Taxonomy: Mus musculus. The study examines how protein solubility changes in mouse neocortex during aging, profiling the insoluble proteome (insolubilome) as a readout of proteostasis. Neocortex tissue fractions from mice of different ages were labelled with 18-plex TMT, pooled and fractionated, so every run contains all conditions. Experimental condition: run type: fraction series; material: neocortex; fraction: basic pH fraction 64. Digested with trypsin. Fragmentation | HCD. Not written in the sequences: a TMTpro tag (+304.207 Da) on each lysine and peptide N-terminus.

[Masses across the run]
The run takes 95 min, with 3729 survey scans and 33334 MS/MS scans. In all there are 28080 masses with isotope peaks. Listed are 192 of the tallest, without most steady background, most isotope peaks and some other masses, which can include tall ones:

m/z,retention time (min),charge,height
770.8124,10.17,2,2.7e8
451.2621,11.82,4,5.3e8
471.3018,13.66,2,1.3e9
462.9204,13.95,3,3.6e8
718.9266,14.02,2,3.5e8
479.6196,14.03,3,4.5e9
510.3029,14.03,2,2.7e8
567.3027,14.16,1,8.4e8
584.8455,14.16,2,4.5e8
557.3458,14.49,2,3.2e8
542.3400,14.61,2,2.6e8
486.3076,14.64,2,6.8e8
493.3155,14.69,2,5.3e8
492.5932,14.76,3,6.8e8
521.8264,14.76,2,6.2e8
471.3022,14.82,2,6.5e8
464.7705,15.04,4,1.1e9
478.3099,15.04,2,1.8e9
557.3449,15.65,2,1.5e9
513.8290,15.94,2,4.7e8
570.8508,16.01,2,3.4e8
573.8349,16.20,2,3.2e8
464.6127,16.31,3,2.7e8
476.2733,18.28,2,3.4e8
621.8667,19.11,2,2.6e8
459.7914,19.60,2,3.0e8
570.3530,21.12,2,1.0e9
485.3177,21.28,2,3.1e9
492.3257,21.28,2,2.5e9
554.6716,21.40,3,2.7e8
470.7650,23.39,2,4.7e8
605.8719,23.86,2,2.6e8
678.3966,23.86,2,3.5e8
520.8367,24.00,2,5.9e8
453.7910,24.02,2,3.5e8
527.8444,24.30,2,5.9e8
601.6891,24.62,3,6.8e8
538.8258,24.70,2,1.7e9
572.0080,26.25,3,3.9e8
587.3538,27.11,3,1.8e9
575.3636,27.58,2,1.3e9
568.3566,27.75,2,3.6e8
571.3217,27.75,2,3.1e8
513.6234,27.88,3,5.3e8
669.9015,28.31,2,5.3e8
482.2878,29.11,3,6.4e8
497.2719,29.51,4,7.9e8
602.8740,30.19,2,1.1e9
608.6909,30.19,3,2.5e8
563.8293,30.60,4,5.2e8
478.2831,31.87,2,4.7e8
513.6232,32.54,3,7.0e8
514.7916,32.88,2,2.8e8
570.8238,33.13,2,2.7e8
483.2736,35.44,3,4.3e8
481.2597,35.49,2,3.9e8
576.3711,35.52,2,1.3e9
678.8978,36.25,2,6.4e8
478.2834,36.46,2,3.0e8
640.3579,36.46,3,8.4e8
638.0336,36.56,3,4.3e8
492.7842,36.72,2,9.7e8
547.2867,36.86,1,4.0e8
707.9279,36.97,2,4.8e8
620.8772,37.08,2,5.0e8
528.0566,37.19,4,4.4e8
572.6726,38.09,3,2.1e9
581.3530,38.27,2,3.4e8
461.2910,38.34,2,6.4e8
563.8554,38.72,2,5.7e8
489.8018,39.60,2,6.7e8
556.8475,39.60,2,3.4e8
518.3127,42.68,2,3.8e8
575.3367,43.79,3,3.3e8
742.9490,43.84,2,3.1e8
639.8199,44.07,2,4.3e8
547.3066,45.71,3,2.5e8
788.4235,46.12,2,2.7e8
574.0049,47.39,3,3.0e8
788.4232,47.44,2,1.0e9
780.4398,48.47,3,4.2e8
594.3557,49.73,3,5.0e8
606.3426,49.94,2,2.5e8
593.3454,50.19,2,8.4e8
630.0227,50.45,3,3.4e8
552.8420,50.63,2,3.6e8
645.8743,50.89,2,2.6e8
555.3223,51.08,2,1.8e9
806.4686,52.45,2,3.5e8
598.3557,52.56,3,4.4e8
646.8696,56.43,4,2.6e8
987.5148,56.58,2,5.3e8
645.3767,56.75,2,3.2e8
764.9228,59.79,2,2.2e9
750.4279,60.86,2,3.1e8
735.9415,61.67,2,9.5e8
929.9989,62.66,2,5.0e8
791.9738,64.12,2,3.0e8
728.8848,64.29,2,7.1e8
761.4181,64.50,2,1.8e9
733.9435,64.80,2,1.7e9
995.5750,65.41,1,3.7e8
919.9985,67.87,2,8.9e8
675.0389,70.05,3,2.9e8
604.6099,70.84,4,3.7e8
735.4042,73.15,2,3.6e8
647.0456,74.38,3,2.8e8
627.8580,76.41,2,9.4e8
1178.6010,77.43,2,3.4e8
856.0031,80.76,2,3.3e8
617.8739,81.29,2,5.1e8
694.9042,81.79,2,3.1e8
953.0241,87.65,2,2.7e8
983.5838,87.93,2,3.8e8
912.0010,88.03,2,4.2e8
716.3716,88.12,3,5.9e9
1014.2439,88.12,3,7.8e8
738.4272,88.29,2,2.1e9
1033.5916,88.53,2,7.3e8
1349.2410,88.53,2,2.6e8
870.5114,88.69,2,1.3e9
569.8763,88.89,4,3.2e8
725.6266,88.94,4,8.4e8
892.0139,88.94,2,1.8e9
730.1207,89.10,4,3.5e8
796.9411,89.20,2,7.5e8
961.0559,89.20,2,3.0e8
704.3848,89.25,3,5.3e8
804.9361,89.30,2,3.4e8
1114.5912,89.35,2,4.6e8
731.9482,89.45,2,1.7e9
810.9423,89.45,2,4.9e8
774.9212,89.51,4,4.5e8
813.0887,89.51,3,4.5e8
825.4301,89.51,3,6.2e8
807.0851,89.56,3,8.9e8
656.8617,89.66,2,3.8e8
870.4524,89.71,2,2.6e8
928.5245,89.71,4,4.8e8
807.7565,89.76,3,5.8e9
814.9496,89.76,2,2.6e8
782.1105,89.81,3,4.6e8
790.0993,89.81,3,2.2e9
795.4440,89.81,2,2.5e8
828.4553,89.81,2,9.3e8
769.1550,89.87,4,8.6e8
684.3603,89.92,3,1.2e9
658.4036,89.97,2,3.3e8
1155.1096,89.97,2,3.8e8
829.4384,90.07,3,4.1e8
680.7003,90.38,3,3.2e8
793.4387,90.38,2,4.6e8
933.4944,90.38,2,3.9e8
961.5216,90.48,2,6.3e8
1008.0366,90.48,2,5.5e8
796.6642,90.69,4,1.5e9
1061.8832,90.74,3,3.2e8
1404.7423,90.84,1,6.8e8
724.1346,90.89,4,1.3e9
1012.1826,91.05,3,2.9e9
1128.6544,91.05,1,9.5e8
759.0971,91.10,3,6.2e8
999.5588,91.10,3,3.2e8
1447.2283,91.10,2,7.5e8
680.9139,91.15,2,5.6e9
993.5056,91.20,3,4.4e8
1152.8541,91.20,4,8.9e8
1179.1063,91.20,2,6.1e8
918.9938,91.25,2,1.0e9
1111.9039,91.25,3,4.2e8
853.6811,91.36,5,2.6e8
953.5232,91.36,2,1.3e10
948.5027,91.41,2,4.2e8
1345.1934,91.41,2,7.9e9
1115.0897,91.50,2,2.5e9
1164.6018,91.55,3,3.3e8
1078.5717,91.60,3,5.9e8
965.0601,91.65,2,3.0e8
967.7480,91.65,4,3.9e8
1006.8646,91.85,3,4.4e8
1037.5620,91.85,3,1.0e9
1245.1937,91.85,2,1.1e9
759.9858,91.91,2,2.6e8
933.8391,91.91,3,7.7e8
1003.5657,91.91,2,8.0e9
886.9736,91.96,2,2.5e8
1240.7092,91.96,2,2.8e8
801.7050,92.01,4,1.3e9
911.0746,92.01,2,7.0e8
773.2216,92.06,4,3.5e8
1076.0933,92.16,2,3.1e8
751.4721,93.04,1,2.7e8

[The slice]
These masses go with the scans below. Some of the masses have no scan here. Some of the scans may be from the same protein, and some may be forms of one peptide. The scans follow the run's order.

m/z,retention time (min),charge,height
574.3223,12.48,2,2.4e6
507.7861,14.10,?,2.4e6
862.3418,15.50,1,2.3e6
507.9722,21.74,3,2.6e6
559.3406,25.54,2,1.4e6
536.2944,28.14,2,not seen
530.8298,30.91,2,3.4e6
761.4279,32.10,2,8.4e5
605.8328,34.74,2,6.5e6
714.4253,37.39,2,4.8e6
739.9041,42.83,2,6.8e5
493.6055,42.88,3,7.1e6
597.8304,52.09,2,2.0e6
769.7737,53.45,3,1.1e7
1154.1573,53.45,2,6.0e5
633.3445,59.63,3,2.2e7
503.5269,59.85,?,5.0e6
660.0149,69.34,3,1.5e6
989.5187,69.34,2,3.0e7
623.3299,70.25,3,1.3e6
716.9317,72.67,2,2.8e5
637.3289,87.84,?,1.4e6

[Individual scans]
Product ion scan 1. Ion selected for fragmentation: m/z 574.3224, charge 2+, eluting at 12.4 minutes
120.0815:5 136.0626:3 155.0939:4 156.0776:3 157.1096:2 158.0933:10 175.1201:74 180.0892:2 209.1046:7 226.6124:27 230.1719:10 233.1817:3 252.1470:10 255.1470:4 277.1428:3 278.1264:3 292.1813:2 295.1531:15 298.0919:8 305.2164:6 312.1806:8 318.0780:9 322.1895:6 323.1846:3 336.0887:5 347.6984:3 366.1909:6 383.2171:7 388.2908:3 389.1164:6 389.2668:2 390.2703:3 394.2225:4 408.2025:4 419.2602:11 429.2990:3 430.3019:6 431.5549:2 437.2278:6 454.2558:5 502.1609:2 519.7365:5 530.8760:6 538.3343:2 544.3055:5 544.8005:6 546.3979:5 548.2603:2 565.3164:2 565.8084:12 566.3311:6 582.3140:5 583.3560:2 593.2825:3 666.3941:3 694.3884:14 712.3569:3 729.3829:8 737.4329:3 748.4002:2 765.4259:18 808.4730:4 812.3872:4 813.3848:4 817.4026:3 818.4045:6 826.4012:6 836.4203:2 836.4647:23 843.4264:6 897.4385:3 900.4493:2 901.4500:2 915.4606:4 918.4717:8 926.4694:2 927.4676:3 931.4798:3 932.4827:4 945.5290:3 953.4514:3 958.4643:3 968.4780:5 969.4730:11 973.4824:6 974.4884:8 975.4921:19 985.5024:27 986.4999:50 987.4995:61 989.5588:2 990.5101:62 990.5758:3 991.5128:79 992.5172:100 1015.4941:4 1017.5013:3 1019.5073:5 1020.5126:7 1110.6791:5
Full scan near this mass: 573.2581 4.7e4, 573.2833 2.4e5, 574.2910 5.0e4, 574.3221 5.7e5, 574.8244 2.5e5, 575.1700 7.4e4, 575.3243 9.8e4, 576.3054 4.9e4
Proposed sequence: NFQAAHR
Probability correct: 0.99
Other candidates: none close
Source protein: PC4 and SFRS1-interacting protein (Psip1, Q99JF8)
What each peak is:
- Imm-F, 120.0815
- y1-18, 157.1096
- y1-17, 158.0933
- y1, 175.1201
- y2-17, 295.1531
- intact tag, 305.2164
- y2, 312.1806
- y3-17, 366.1909
- y3, 383.2171
- internal QAAH, 408.2025
- b1, 419.2602
- y4-17, 437.2278
- y4, 454.2558
- a2, 538.3343
- precursor-18^2+, 565.3164
- precursor-17^2+, 565.8084
- b2, 566.3311
- y5, 582.3140
- a3, 666.3941
- b3, 694.3884
- y6-17, 712.3569
- y6, 729.3829
- a4, 737.4329
- b4-17, 748.4002
- b4, 765.4259
- a5, 808.4730
- b5, 836.4647

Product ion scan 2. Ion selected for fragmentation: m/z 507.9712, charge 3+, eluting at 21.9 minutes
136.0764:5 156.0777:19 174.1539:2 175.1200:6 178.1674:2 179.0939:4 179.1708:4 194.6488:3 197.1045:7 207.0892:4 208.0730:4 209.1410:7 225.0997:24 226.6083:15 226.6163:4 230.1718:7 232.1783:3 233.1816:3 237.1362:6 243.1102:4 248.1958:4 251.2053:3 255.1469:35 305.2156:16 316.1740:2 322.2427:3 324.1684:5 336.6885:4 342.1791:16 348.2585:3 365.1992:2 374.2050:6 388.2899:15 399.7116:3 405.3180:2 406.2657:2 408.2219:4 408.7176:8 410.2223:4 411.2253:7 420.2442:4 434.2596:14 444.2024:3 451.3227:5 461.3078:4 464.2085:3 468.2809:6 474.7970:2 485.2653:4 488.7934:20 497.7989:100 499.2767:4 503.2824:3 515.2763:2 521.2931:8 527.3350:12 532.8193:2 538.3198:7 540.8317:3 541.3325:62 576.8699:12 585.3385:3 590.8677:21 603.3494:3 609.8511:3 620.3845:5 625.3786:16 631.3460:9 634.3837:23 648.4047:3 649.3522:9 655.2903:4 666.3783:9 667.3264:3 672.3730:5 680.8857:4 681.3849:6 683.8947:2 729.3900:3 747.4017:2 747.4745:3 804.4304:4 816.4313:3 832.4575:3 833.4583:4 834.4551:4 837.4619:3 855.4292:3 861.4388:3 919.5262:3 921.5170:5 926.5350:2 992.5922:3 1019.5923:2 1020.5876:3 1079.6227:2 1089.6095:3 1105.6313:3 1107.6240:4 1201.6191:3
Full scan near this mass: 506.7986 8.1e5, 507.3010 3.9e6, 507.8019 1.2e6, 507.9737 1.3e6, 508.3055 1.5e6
Proposed sequence: ESQKVSHV
Probability correct: 0.99
Other candidates: none close
Source protein: Protein FAM110B (Fam110b, Q8C739)
What each peak is:
- y2-18, 237.1362
- y2, 255.1469
- intact tag, 305.2156
- y3-18, 324.1684
- y3, 342.1791
- a1, 406.2657
- b1, 434.2596
- b2-18, 503.2824
- b2, 521.2931
- b4-17^2+, 532.8193
- b4^2+, 541.3325
- b5^2+, 590.8677
- b6-18^2+, 625.3786
- b3-18, 631.3460
- b6^2+, 634.3837
- internal SQK, 648.4047
- b3, 649.3522
- internal SQKV, 747.4745

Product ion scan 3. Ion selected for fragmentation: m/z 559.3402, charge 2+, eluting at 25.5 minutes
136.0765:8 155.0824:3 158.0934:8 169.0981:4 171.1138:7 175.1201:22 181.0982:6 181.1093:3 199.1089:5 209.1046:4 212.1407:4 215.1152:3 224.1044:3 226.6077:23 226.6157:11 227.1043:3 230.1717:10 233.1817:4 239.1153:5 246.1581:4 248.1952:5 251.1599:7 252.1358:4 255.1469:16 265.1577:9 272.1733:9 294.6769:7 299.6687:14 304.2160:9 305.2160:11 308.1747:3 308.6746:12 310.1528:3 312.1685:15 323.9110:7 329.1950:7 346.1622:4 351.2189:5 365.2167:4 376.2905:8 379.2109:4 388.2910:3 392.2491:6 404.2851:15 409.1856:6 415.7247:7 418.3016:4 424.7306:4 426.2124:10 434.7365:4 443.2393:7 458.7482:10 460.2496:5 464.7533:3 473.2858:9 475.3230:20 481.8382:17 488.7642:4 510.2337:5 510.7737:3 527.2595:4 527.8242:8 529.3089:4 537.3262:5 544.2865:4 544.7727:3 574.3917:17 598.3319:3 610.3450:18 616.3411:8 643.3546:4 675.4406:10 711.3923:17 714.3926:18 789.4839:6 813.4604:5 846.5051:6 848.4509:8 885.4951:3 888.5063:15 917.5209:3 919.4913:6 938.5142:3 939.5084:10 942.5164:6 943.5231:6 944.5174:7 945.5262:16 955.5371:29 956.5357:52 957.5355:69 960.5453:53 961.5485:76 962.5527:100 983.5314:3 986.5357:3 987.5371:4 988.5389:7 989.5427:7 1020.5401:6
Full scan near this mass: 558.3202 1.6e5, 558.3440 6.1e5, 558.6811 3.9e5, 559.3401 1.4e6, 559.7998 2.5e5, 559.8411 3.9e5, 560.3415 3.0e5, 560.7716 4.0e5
Proposed sequence: VAVTNGPR
Probability correct: 0.99
Other candidates: none close
Source protein: Ceramide synthase 4 (Cers4, Q9D6J1)
What each peak is:
- y1-17, 158.0934
- y1, 175.1201
- y2-17, 255.1469
- y2, 272.1733
- intact tag, 305.2160
- y3-17, 312.1685
- y3, 329.1950
- a1, 376.2905
- b1, 404.2851
- y4-17, 426.2124
- y4, 443.2393
- b2, 475.3230
- y5-17, 527.2595
- y5, 544.2865
- b3, 574.3917
- y6, 643.3546
- b4, 675.4406
- y7, 714.3926
- b5, 789.4839
- b6, 846.5051

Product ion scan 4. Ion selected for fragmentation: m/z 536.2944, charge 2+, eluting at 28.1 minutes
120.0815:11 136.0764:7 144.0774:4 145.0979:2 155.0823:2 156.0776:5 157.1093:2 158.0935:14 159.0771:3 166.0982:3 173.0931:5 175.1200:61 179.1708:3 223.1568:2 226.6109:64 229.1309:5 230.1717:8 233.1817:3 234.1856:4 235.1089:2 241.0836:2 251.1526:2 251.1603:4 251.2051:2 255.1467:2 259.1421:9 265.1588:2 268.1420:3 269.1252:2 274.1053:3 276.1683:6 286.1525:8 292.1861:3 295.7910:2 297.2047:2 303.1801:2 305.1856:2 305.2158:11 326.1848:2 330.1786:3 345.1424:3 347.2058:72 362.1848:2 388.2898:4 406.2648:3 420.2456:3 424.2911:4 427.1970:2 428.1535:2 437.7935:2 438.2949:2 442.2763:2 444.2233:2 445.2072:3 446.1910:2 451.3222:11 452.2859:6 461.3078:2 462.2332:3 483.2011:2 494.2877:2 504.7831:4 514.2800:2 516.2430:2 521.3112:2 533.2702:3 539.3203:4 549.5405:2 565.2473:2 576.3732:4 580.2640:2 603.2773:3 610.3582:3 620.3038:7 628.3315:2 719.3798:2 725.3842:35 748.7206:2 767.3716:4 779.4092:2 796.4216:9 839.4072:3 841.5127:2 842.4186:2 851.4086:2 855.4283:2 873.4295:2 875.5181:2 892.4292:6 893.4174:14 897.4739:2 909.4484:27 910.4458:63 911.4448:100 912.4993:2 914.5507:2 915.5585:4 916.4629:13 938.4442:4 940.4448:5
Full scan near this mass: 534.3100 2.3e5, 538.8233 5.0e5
Proposed sequence: FSADATR
Probability correct: 0.99
Other candidates: none close
Source protein: Probable ATP-dependent RNA helicase DDX52 (Ddx52, Q8K301)
What each peak is:
- Imm-F, 120.0815
- y1-18, 157.1093
- y1-17, 158.0935
- y1, 175.1200
- y2-17, 259.1421
- internal SAD, 274.1053
- y2, 276.1683
- intact tag, 305.2158
- y3-17, 330.1786
- internal SADA, 345.1424
- y3, 347.2058
- a1, 424.2911
- y4-18, 444.2233
- y4-17, 445.2072
- b1, 452.2859
- y4, 462.2332
- y5-17, 516.2430
- b2-18, 521.3112
- y5, 533.2702
- b2, 539.3203
- y6-17, 603.2773
- b3, 610.3582
- y6, 620.3038
- b4, 725.3842
- b5, 796.4216
- b6, 897.4739

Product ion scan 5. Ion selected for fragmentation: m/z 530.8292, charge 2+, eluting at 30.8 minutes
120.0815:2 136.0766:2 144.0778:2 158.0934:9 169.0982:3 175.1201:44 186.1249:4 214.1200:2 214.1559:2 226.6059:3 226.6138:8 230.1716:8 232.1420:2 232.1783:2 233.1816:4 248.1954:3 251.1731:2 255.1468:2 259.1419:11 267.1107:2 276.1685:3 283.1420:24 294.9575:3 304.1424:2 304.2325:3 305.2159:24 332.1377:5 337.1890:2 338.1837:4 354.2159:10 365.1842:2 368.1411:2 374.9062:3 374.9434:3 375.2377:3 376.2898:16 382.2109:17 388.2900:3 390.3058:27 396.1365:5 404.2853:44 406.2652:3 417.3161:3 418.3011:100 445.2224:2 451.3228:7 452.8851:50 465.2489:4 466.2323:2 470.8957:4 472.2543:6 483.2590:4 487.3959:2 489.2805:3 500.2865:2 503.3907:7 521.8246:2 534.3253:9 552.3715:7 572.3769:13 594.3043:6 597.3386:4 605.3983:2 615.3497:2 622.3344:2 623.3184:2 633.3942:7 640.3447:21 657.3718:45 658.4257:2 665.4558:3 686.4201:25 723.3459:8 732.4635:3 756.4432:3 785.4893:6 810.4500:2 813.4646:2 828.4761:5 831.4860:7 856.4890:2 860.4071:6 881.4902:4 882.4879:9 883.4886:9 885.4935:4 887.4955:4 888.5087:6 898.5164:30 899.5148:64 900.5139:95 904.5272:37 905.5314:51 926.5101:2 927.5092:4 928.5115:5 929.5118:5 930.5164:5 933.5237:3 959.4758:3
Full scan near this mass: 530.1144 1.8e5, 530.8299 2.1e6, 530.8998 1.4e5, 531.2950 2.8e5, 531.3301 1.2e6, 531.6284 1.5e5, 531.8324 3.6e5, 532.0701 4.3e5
Proposed sequence: VPANVTR
Probability correct: 0.98
Other candidates: none close
Source protein: Epidermal growth factor receptor kinase substrate 8 (Eps8, Q08509)
What each peak is:
- y1-17, 158.0934
- y1, 175.1201
- y2-17, 259.1419
- y2, 276.1685
- internal PAN, 283.1420
- intact tag, 305.2159
- y3, 375.2377
- a1, 376.2898
- internal PANV, 382.2109
- b1, 404.2853
- y4-17, 472.2543
- internal PANVT, 483.2590
- y4, 489.2805
- precursor-18^2+, 521.8246
- b3, 572.3769
- y6-17, 640.3447
- y6, 657.3718
- a4, 658.4257
- b4, 686.4201
- b5, 785.4893

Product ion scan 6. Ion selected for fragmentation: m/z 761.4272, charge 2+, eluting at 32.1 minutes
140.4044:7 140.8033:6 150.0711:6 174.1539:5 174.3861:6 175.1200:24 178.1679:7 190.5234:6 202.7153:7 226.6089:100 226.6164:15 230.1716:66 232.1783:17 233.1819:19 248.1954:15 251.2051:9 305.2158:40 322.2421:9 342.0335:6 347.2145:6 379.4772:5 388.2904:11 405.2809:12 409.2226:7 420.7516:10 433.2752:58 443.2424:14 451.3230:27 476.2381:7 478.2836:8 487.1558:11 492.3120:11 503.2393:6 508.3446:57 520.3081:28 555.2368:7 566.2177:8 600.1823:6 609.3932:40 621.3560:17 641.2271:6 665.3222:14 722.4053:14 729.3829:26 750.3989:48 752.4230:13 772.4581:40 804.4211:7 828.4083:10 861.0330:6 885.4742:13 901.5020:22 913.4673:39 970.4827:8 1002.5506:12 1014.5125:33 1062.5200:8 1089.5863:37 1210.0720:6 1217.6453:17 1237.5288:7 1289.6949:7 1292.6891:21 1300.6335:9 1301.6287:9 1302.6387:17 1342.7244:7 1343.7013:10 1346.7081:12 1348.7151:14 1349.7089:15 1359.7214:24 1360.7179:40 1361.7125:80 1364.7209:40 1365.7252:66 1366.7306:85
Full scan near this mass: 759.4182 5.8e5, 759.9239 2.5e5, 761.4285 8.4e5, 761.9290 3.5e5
Proposed sequence: QSTEYTGK
Probability correct: 0.99
Other candidates: none close
Source protein: Transmembrane protein 132D (Tmem132d, Q76HP3)
What each peak is:
- intact tag, 305.2158
- a1, 405.2809
- b1, 433.2752
- y1, 451.3230
- a2, 492.3120
- y2, 508.3446
- b2, 520.3081
- y3, 609.3932
- b3, 621.3560
- a4, 722.4053
- b4, 750.3989
- precursor-18^2+, 752.4230
- y4, 772.4581
- a5, 885.4742
- y5, 901.5020
- b5, 913.4673
- y6, 1002.5506
- b6, 1014.5125
- y7, 1089.5863

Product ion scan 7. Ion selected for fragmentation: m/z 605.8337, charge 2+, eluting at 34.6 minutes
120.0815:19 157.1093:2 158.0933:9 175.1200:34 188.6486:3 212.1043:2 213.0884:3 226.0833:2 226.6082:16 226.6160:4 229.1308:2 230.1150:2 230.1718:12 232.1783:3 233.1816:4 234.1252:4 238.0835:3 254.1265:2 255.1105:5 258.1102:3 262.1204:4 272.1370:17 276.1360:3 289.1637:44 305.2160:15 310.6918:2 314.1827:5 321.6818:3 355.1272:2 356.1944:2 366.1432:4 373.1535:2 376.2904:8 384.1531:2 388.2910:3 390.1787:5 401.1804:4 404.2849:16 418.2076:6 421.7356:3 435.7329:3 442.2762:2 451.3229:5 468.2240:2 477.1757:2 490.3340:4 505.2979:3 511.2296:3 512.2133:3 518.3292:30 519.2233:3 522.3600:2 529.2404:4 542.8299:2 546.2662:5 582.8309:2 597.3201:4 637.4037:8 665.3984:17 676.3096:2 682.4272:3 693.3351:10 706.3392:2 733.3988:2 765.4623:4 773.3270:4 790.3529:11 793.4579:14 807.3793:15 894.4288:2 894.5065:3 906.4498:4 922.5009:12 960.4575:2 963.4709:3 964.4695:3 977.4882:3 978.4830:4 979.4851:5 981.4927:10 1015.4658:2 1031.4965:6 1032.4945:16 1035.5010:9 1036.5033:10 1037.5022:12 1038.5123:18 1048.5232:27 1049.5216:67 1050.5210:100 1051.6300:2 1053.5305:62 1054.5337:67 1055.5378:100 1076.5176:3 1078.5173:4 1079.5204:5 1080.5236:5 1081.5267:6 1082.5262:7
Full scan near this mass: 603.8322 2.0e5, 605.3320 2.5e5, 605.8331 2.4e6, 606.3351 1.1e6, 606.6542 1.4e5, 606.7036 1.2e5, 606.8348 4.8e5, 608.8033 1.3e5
Proposed sequence: VNFQENR
Probability correct: 0.99
Other candidates: none close
Source protein: Potassium voltage-gated channel subfamily B member 2 (Kcnb2, A6H8H5)
What each peak is:
- Imm-F, 120.0815
- y1-18, 157.1093
- y1-17, 158.0933
- y1, 175.1200
- y2-17, 272.1370
- y2, 289.1637
- intact tag, 305.2160
- a1, 376.2904
- internal NFQ, 390.1787
- y3-17, 401.1804
- b1, 404.2849
- y3, 418.2076
- a2, 490.3340
- b2, 518.3292
- internal NFQE, 519.2233
- y4-17, 529.2404
- y4, 546.2662
- precursor-17^2+, 597.3201
- a3, 637.4037
- b3, 665.3984
- y5-17, 676.3096
- y5, 693.3351
- a4, 765.4623
- y6-17, 790.3529
- b4, 793.4579
- y6, 807.3793
- a5, 894.5065
- b5, 922.5009

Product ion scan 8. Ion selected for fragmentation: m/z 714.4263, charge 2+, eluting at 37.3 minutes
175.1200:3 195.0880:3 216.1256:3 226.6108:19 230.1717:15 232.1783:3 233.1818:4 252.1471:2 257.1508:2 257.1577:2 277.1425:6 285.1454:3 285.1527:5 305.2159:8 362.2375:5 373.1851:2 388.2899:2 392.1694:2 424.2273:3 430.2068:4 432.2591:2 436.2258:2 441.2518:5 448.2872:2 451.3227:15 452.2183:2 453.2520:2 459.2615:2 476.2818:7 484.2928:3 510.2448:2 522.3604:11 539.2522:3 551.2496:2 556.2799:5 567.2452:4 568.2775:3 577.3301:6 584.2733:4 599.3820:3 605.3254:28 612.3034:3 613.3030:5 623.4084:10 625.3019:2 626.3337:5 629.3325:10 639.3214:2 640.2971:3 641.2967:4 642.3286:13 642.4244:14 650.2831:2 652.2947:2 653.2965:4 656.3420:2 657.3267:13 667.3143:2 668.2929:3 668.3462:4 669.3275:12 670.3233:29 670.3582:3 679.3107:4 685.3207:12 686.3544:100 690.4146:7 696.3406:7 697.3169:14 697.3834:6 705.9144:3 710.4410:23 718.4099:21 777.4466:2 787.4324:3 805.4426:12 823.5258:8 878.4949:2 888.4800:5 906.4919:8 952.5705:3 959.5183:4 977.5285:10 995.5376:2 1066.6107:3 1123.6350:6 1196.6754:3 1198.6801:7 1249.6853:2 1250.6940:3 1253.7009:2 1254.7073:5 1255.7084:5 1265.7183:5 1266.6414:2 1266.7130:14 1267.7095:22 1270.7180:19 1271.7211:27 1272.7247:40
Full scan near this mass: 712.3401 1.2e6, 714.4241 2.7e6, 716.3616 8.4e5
Proposed sequence: GNEISTAK
Probability correct: 0.99
Other candidates: none close
Source protein: Structural maintenance of chromosomes flexible hinge domain-containing protein 1 (Smchd1, Q6P5D8)
What each peak is:
- intact tag, 305.2159
- b1, 362.2375
- a2, 448.2872
- y1, 451.3227
- b2, 476.2818
- y2, 522.3604
- a3, 577.3301
- b3, 605.3254
- y3, 623.4084
- a4, 690.4146
- precursor-17^2+, 705.9144
- y4, 710.4410
- b4, 718.4099
- a5, 777.4466
- b5-18, 787.4324
- b5, 805.4426
- y5, 823.5258
- a6, 878.4949
- b6-18, 888.4800
- b6, 906.4919
- y6, 952.5705
- b7-18, 959.5183
- b7, 977.5285
- y7, 1066.6107

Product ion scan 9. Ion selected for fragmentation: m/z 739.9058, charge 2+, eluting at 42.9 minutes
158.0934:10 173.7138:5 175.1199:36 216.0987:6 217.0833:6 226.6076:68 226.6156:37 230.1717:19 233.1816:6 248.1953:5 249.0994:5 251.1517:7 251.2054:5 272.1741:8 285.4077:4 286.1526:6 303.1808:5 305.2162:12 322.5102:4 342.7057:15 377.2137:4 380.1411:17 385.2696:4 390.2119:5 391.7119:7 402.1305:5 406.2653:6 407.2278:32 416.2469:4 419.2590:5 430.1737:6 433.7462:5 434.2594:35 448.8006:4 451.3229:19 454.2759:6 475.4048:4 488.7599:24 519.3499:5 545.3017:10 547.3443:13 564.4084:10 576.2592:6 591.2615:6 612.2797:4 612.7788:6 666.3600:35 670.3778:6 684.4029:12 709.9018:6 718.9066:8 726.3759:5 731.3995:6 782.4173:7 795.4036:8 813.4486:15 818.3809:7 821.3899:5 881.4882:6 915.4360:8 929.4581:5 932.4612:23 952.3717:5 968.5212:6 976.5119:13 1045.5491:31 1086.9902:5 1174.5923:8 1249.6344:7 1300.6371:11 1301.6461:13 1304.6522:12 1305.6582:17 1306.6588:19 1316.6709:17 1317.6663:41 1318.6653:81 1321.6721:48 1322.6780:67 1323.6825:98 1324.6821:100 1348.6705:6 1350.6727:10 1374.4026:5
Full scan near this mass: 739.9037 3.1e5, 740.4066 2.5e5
Proposed sequence: EIHEYLSQR
Probability correct: 0.99
Other candidates: none close
Source protein: Ubiquitin carboxyl-terminal hydrolase 32 (Usp32, F8VPZ3)
What each peak is:
- y1-17, 158.0934
- y1, 175.1199
- y2-17, 286.1526
- y2, 303.1808
- intact tag, 305.2162
- y3, 390.2119
- a1, 406.2653
- b4^2+, 407.2278
- internal HEY, 430.1737
- b1, 434.2594
- b5^2+, 488.7599
- a2, 519.3499
- b6^2+, 545.3017
- b2, 547.3443
- y5, 666.3600
- b3, 684.4029
- y6, 795.4036
- b4, 813.4486
- y7-17, 915.4360
- y7, 932.4612
- b5, 976.5119
- y8, 1045.5491

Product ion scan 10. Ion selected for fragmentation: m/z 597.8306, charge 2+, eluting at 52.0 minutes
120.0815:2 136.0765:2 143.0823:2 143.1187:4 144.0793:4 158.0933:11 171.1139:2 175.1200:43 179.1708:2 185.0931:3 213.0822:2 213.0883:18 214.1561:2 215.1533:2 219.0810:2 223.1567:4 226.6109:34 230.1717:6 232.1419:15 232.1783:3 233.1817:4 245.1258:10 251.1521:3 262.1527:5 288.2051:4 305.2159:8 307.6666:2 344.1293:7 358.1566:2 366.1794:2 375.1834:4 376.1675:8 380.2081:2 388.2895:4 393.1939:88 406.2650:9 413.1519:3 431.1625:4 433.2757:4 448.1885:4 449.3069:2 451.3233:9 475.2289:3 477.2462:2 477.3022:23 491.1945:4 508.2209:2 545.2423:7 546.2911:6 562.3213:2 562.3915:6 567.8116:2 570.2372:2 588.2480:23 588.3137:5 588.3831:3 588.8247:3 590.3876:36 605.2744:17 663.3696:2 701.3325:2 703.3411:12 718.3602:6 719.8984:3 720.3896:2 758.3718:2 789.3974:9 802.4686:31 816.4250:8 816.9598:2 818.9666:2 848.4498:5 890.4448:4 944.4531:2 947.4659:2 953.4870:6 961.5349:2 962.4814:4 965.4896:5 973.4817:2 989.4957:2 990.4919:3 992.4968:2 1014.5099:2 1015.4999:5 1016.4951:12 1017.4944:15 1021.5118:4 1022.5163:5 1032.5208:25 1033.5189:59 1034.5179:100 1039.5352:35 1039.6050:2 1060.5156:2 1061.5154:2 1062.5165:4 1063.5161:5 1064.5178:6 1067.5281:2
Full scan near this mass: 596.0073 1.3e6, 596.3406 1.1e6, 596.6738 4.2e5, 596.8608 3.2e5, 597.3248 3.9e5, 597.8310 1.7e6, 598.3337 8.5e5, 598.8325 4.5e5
Proposed sequence: TALPDMSR
Probability correct: 0.99
Other candidates: none close
Source protein: Cadherin-9 (Cdh9, P70407)
What each peak is:
- y1-17, 158.0933
- y1, 175.1200
- y2-17, 245.1258
- y2, 262.1527
- intact tag, 305.2159
- internal PDM, 344.1293
- y3-18, 375.1834
- y3-17, 376.1675
- y3, 393.1939
- b1, 406.2650
- internal PDMS, 431.1625
- a2, 449.3069
- b2, 477.3022
- y4-17, 491.1945
- y4, 508.2209
- a3, 562.3915
- y5-17, 588.2480
- precursor-18^2+, 588.8247
- b3, 590.3876
- y5, 605.2744
- y6-17, 701.3325
- y6, 718.3602
- y7, 789.3974
- b5, 802.4686

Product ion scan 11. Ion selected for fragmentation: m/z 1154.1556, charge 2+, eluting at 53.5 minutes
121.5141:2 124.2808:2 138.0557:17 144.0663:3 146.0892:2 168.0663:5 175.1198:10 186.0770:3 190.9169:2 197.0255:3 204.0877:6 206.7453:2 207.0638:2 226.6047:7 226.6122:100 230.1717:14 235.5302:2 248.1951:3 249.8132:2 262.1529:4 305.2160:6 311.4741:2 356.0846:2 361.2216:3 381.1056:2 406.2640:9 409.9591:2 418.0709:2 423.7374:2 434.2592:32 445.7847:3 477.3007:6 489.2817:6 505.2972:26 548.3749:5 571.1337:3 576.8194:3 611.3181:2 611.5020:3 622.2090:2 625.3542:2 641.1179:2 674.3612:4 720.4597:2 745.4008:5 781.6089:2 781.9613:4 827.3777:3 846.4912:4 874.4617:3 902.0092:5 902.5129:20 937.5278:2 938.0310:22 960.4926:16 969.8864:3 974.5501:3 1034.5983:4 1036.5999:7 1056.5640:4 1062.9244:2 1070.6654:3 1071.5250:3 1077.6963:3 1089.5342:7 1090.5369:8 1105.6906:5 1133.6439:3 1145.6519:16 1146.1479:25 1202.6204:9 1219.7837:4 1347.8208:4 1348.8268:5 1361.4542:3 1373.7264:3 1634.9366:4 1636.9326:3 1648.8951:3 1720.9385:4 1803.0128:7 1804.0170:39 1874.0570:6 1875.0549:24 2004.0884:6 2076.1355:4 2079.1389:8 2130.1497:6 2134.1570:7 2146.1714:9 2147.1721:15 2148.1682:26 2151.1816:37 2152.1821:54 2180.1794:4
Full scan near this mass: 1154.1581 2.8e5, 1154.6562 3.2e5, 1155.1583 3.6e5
Proposed sequence: EAPAKLESQAGQQVSR
Probability correct: 0.99
Other candidates: none close
Source protein: Tuberin (Tsc2, Q61037)
What each peak is:
- y1, 175.1198
- y2, 262.1529
- intact tag, 305.2160
- y3, 361.2216
- a1, 406.2640
- b1, 434.2592
- a2, 477.3007
- y4, 489.2817
- b2, 505.2972
- y6, 674.3612
- y7, 745.4008
- b9^2+, 781.9613
- y14^2+, 902.0092
- y15^2+, 937.5278
- y9, 960.4926
- y10-18, 1071.5250
- a5, 1077.6963
- y10, 1089.5342
- y10 isotope, 1090.5369
- b5, 1105.6906
- precursor-17^2+, 1145.6519
- precursor-17^2+ isotope, 1146.1479
- y11, 1202.6204
- b7, 1347.8208
- b7 isotope, 1348.8268
- y12, 1634.9366
- y14, 1803.0128
- y15, 1874.0570

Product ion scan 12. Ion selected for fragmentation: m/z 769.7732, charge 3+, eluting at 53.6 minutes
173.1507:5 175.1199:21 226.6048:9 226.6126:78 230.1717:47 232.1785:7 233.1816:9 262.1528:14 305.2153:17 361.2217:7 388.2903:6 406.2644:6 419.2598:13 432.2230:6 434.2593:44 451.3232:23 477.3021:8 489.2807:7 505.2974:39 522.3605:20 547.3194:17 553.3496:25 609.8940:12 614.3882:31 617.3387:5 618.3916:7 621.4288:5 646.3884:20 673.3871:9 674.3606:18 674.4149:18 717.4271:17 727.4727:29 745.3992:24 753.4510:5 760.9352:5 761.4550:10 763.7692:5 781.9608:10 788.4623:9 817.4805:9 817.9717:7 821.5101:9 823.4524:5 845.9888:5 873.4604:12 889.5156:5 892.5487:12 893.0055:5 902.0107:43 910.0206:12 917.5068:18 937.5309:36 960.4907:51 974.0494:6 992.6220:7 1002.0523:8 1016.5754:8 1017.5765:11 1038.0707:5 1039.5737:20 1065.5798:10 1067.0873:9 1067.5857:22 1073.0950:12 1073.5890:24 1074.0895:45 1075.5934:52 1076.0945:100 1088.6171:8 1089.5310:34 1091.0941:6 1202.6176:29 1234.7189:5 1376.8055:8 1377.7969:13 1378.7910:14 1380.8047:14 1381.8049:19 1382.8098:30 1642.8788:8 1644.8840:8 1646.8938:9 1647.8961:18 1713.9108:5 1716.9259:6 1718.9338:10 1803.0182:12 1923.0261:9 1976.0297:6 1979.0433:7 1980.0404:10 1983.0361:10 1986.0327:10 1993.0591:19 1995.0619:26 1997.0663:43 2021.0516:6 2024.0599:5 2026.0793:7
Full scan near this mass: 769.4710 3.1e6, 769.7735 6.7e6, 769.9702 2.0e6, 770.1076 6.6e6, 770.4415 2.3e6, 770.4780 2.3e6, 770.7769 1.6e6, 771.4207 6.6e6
The same neutral mass as scan 11, at another charge and at about the same time. Shared peaks include that scan's y6, y7, y9, y10, y11, y14, y14^2+ and y15^2+.
Proposed sequence: EAPAKLESQAGQQVSR
Probability correct: 0.99
Other candidates: none close
Source protein: Tuberin (Tsc2, Q61037)
What each peak is:
- y1, 175.1199
- y2, 262.1528
- intact tag, 305.2153
- y3, 361.2217
- a1, 406.2644
- b1, 434.2593
- a2, 477.3021
- y4, 489.2807
- b2, 505.2974
- b5^2+, 553.3496
- b6^2+, 609.8940
- y5, 617.3387
- b4, 673.3871
- y6, 674.3606
- b7^2+, 674.4149
- y7, 745.3992
- precursor-18^3+, 763.7692
- b9^2+, 781.9608
- b10^2+, 817.4805
- y12^2+, 817.9717
- b11^2+, 845.9888
- y8, 873.4604
- y14-18^2+, 893.0055
- y14^2+, 902.0107
- b12^2+, 910.0206
- y15^2+, 937.5309
- y9, 960.4907
- b13^2+, 974.0494
- y10, 1089.5310
- y11, 1202.6176
- y14, 1803.0182
Apparently also in the isolation window: NQVAAEVAK [z=2] - y1 451.3232, y2 522.3605, b2 547.3194, y3 621.4288, b3 646.3884, b4 717.4271, b5 788.4623, y5 821.5101, y6 892.5487, b6 917.5068, b7 1016.5754

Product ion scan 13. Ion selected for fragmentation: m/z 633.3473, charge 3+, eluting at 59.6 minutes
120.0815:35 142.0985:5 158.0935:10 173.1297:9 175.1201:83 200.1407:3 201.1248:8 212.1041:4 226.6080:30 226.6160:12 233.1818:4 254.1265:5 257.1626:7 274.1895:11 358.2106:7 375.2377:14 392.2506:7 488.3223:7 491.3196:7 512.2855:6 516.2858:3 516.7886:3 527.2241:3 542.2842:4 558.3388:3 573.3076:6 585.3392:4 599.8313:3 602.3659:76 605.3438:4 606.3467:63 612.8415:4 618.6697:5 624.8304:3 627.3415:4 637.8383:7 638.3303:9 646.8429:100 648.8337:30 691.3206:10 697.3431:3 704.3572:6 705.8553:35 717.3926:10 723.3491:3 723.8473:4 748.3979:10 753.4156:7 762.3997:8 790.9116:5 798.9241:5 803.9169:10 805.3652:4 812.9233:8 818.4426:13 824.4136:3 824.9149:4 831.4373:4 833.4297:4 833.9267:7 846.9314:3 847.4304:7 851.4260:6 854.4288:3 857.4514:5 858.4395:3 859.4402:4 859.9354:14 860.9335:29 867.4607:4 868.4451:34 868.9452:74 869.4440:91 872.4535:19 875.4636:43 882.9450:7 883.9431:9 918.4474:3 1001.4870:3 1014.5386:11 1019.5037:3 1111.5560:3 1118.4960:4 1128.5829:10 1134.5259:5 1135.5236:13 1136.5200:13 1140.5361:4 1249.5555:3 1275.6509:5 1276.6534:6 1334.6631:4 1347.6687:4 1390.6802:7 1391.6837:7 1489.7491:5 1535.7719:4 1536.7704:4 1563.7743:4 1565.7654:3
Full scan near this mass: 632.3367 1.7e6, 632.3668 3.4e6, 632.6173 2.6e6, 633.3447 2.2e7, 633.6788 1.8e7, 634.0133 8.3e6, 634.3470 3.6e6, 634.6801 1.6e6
Proposed sequence: SVDFNRGTDNITVR
Probability correct: 0.99
Other candidates: none close
Source protein: Limbic system-associated membrane protein (Lsamp, Q8BLK3)
What each peak is:
- Imm-F, 120.0815
- y1-17, 158.0935
- internal TV-28, 173.1297
- y1, 175.1201
- internal TV, 201.1248
- y2-17, 257.1626
- y2, 274.1895
- y3-17, 358.2106
- y3, 375.2377
- b1, 392.2506
- y4, 488.3223
- b2, 491.3196
- b6^2+, 512.2855
- y9^2+, 516.2858
- y9^2+ isotope, 516.7886
- y10^2+, 573.3076
- y5-17, 585.3392
- y5, 602.3659
- b3, 606.3467
- precursor-18^3+, 627.3415
- y11-18^2+, 637.8383
- y11-17^2+, 638.3303
- y11^2+, 646.8429
- b9^2+, 648.8337
- b10-17^2+, 697.3431
- y12^2+, 704.3572
- b10^2+, 705.8553
- y6, 717.3926
- b4, 753.4156
- b11^2+, 762.3997
- b12-18^2+, 803.9169
- b12^2+, 812.9233
- y7, 818.4426
- y8-18, 857.4514
- y8-17, 858.4395
- b5, 867.4607
- y8, 875.4636
- y9-17, 1014.5386
- y10-17, 1128.5829
- y11-17, 1275.6509
- y11-17 isotope, 1276.6534
- y12-17, 1390.6802
- y12-17 isotope, 1391.6837
- y13-17, 1489.7491

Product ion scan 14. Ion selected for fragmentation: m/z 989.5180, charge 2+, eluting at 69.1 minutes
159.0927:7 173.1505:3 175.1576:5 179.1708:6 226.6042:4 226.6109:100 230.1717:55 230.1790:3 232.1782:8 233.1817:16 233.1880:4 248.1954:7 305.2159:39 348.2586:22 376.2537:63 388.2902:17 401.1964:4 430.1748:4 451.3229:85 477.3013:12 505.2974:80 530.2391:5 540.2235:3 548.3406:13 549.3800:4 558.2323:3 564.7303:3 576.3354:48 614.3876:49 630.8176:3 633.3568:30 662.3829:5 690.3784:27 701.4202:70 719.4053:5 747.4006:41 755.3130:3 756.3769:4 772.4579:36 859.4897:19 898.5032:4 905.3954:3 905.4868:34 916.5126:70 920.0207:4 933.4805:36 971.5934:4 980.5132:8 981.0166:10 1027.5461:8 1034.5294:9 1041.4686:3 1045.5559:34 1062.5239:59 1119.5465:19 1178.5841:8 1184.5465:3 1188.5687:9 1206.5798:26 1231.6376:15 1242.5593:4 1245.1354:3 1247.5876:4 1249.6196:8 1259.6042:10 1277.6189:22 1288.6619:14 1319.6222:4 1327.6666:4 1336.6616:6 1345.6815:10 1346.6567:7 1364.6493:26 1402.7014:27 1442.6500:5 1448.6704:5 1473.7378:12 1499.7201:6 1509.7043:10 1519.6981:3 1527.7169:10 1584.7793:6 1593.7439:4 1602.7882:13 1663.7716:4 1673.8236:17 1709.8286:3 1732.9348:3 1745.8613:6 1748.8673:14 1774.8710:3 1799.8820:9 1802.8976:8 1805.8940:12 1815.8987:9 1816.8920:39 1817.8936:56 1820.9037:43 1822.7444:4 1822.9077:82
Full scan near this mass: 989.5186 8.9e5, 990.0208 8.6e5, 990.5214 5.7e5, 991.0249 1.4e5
Proposed sequence: AEAGGGWEGSASYK
Probability correct: 0.99
Other candidates: none close
Source protein: WW domain-binding protein 2 (Wbp2, P97765)
What each peak is:
- Imm-W, 159.0927
- intact tag, 305.2159
- a1, 348.2586
- b1, 376.2537
- internal GGWE, 430.1748
- y1, 451.3229
- a2, 477.3013
- b2, 505.2974
- a3, 548.3406
- b3, 576.3354
- y2, 614.3876
- b4, 633.3568
- a5, 662.3829
- b5, 690.3784
- y3, 701.4202
- a6, 719.4053
- b6, 747.4006
- y4, 772.4579
- y5, 859.4897
- y6-18, 898.5032
- a7, 905.4868
- y6, 916.5126
- b7, 933.4805
- precursor-18^2+, 980.5132
- precursor-18^2+ isotope, 981.0166
- y7-18, 1027.5461
- a8, 1034.5294
- y7, 1045.5559
- b8, 1062.5239
- b9, 1119.5465
- a10, 1178.5841
- b10-18, 1188.5687
- b10, 1206.5798
- y8, 1231.6376
- a11, 1249.6196
- b11-18, 1259.6042
- b11, 1277.6189
- y9, 1288.6619
- y10-18, 1327.6666
- a12, 1336.6616
- y10, 1345.6815
- b12, 1364.6493
- y11, 1402.7014
- y12, 1473.7378
- a13, 1499.7201
- b13-18, 1509.7043
- b13, 1527.7169
- y13-18, 1584.7793
- y13, 1602.7882

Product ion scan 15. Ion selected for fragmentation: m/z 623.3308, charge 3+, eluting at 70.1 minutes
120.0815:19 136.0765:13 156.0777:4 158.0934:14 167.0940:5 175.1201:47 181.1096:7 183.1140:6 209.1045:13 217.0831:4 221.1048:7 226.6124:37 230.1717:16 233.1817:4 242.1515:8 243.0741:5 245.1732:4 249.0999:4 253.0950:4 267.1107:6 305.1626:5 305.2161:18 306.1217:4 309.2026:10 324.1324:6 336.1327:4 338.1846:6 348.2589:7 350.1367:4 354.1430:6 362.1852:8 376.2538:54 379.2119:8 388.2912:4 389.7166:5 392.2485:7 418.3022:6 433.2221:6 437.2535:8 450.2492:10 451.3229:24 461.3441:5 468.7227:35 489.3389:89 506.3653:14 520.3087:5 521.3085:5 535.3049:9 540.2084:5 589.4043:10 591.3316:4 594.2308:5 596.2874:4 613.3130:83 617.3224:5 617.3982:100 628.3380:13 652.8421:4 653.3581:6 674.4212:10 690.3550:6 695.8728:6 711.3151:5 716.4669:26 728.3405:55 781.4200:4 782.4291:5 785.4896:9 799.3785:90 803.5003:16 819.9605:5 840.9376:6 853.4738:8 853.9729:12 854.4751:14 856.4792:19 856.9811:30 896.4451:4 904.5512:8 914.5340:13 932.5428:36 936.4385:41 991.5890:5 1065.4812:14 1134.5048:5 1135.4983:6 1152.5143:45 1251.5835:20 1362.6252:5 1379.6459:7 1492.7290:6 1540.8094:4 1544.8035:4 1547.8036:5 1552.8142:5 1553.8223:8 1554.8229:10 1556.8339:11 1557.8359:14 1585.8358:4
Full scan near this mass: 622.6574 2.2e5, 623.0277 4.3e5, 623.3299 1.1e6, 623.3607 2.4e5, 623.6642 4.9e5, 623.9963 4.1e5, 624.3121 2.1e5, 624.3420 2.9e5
Proposed sequence: ALQVSEHADYAGFR
Probability correct: 0.99
Other candidates: none close
Source protein: Structural maintenance of chromosomes flexible hinge domain-containing protein 1 (Smchd1, Q6P5D8)
What each peak is:
- Imm-F, 120.0815
- Imm-Y, 136.0765
- y1-17, 158.0934
- y1, 175.1201
- internal HA-28, 181.1096
- internal HA, 209.1045
- internal SE, 217.0831
- internal LQ, 242.1515
- internal EH-18, 249.0999
- internal EH, 267.1107
- y2-17, 305.1626
- intact tag, 305.2161
- internal HAD, 324.1324
- internal SEH-18, 336.1327
- a1, 348.2589
- internal ADY, 350.1367
- internal SEH, 354.1430
- y3-17, 362.1852
- b1, 376.2538
- y3, 379.2119
- y4-17, 433.2221
- y4, 450.2492
- a2, 461.3441
- y8^2+, 468.7227
- b2, 489.3389
- b7^2+, 535.3049
- a3, 589.4043
- y5-17, 596.2874
- y5, 613.3130
- precursor-18^3+, 617.3224
- b3, 617.3982
- b9^2+, 628.3380
- y6-17, 711.3151
- b4, 716.4669
- y6, 728.3405
- b5-18, 785.4896
- y7, 799.3785
- b5, 803.5003
- a6, 904.5512
- b6-18, 914.5340
- b6, 932.5428
- y8, 936.4385
- y9, 1065.4812
- y10-18, 1134.5048
- y10-18 isotope, 1135.4983
- y10, 1152.5143
- y11, 1251.5835
- y12-17, 1362.6252
- y12, 1379.6459
- y13, 1492.7290

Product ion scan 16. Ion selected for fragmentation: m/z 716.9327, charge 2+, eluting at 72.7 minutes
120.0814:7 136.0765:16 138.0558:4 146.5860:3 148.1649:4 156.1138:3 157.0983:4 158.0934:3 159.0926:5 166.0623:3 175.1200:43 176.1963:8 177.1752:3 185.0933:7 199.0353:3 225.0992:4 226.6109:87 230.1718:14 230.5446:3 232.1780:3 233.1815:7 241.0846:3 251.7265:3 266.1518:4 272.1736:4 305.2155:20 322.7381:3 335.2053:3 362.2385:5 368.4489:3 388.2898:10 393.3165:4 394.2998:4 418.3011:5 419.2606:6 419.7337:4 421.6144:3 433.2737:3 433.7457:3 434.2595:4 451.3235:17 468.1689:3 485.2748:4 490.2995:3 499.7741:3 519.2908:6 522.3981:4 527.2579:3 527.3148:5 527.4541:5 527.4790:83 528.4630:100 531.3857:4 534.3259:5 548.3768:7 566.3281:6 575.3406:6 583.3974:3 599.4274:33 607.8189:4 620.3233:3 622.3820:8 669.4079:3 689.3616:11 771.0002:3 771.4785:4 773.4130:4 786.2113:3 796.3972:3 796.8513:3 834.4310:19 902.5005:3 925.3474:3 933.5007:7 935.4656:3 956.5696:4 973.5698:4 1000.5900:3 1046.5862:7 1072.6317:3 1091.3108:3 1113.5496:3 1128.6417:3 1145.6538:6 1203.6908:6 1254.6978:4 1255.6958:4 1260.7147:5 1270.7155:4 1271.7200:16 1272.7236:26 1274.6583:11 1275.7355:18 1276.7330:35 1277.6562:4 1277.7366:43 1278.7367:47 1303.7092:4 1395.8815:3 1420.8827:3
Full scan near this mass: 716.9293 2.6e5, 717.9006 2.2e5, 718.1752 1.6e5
Proposed sequence: GATQGDVLVLR
Probability correct: 0.90
Other candidates: none close
Source protein: ATP-binding cassette sub-family A member 7 (Abca7, Q91V24)
What each peak is:
- y1-17, 158.0934
- y1, 175.1200
- intact tag, 305.2155
- b1, 362.2385
- b2, 433.2737
- y10-18^2+, 527.3148
- b3, 534.3259
- y5, 599.4274
- y7, 771.4785
- b6, 834.4310
- b7, 933.5007
- y9, 1000.5900
- b8, 1046.5862
- b9, 1145.6538

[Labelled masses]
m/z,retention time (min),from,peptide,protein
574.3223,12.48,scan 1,NFQAAHR,Psip1
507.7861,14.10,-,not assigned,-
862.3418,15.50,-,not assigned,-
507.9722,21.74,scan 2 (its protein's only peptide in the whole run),ESQKVSHV,Fam110b (rests on one peptide)
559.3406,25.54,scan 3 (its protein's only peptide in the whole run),VAVTNGPR,Cers4 (rests on one peptide)
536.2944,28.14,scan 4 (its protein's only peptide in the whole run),FSADATR,Ddx52 (rests on one peptide)
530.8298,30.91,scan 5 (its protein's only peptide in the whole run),VPANVTR,Eps8 (rests on one peptide)
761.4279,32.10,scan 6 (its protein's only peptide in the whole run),QSTEYTGK,Tmem132d (rests on one peptide)
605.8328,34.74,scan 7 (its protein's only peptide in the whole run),VNFQENR,Kcnb2 (rests on one peptide)
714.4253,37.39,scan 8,GNEISTAK,Smchd1
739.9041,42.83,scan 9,EIHEYLSQR,Usp32
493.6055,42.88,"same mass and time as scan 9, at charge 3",EIHEYLSQR,Usp32
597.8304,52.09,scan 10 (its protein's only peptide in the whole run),TALPDMSR,Cdh9 (rests on one peptide)
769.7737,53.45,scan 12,EAPAKLESQAGQQVSR,Tsc2
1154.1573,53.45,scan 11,EAPAKLESQAGQQVSR,Tsc2
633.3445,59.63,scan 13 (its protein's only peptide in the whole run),SVDFNRGTDNITVR,Lsamp (rests on one peptide)
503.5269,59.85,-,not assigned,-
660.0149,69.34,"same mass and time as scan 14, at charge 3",AEAGGGWEGSASYK,Wbp2
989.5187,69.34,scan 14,AEAGGGWEGSASYK,Wbp2
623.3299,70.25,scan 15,ALQVSEHADYAGFR,Smchd1
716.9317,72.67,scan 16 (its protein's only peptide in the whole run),GATQGDVLVLR,Abca7 (rests on one peptide)
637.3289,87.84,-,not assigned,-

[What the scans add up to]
- Scans 8 and 15: 2 peptides of Structural maintenance of chromosomes flexible hinge domain-containing protein 1 (Smchd1, Q6P5D8). These scans cover residues 44-57 and 359-366 of its 2007 residues.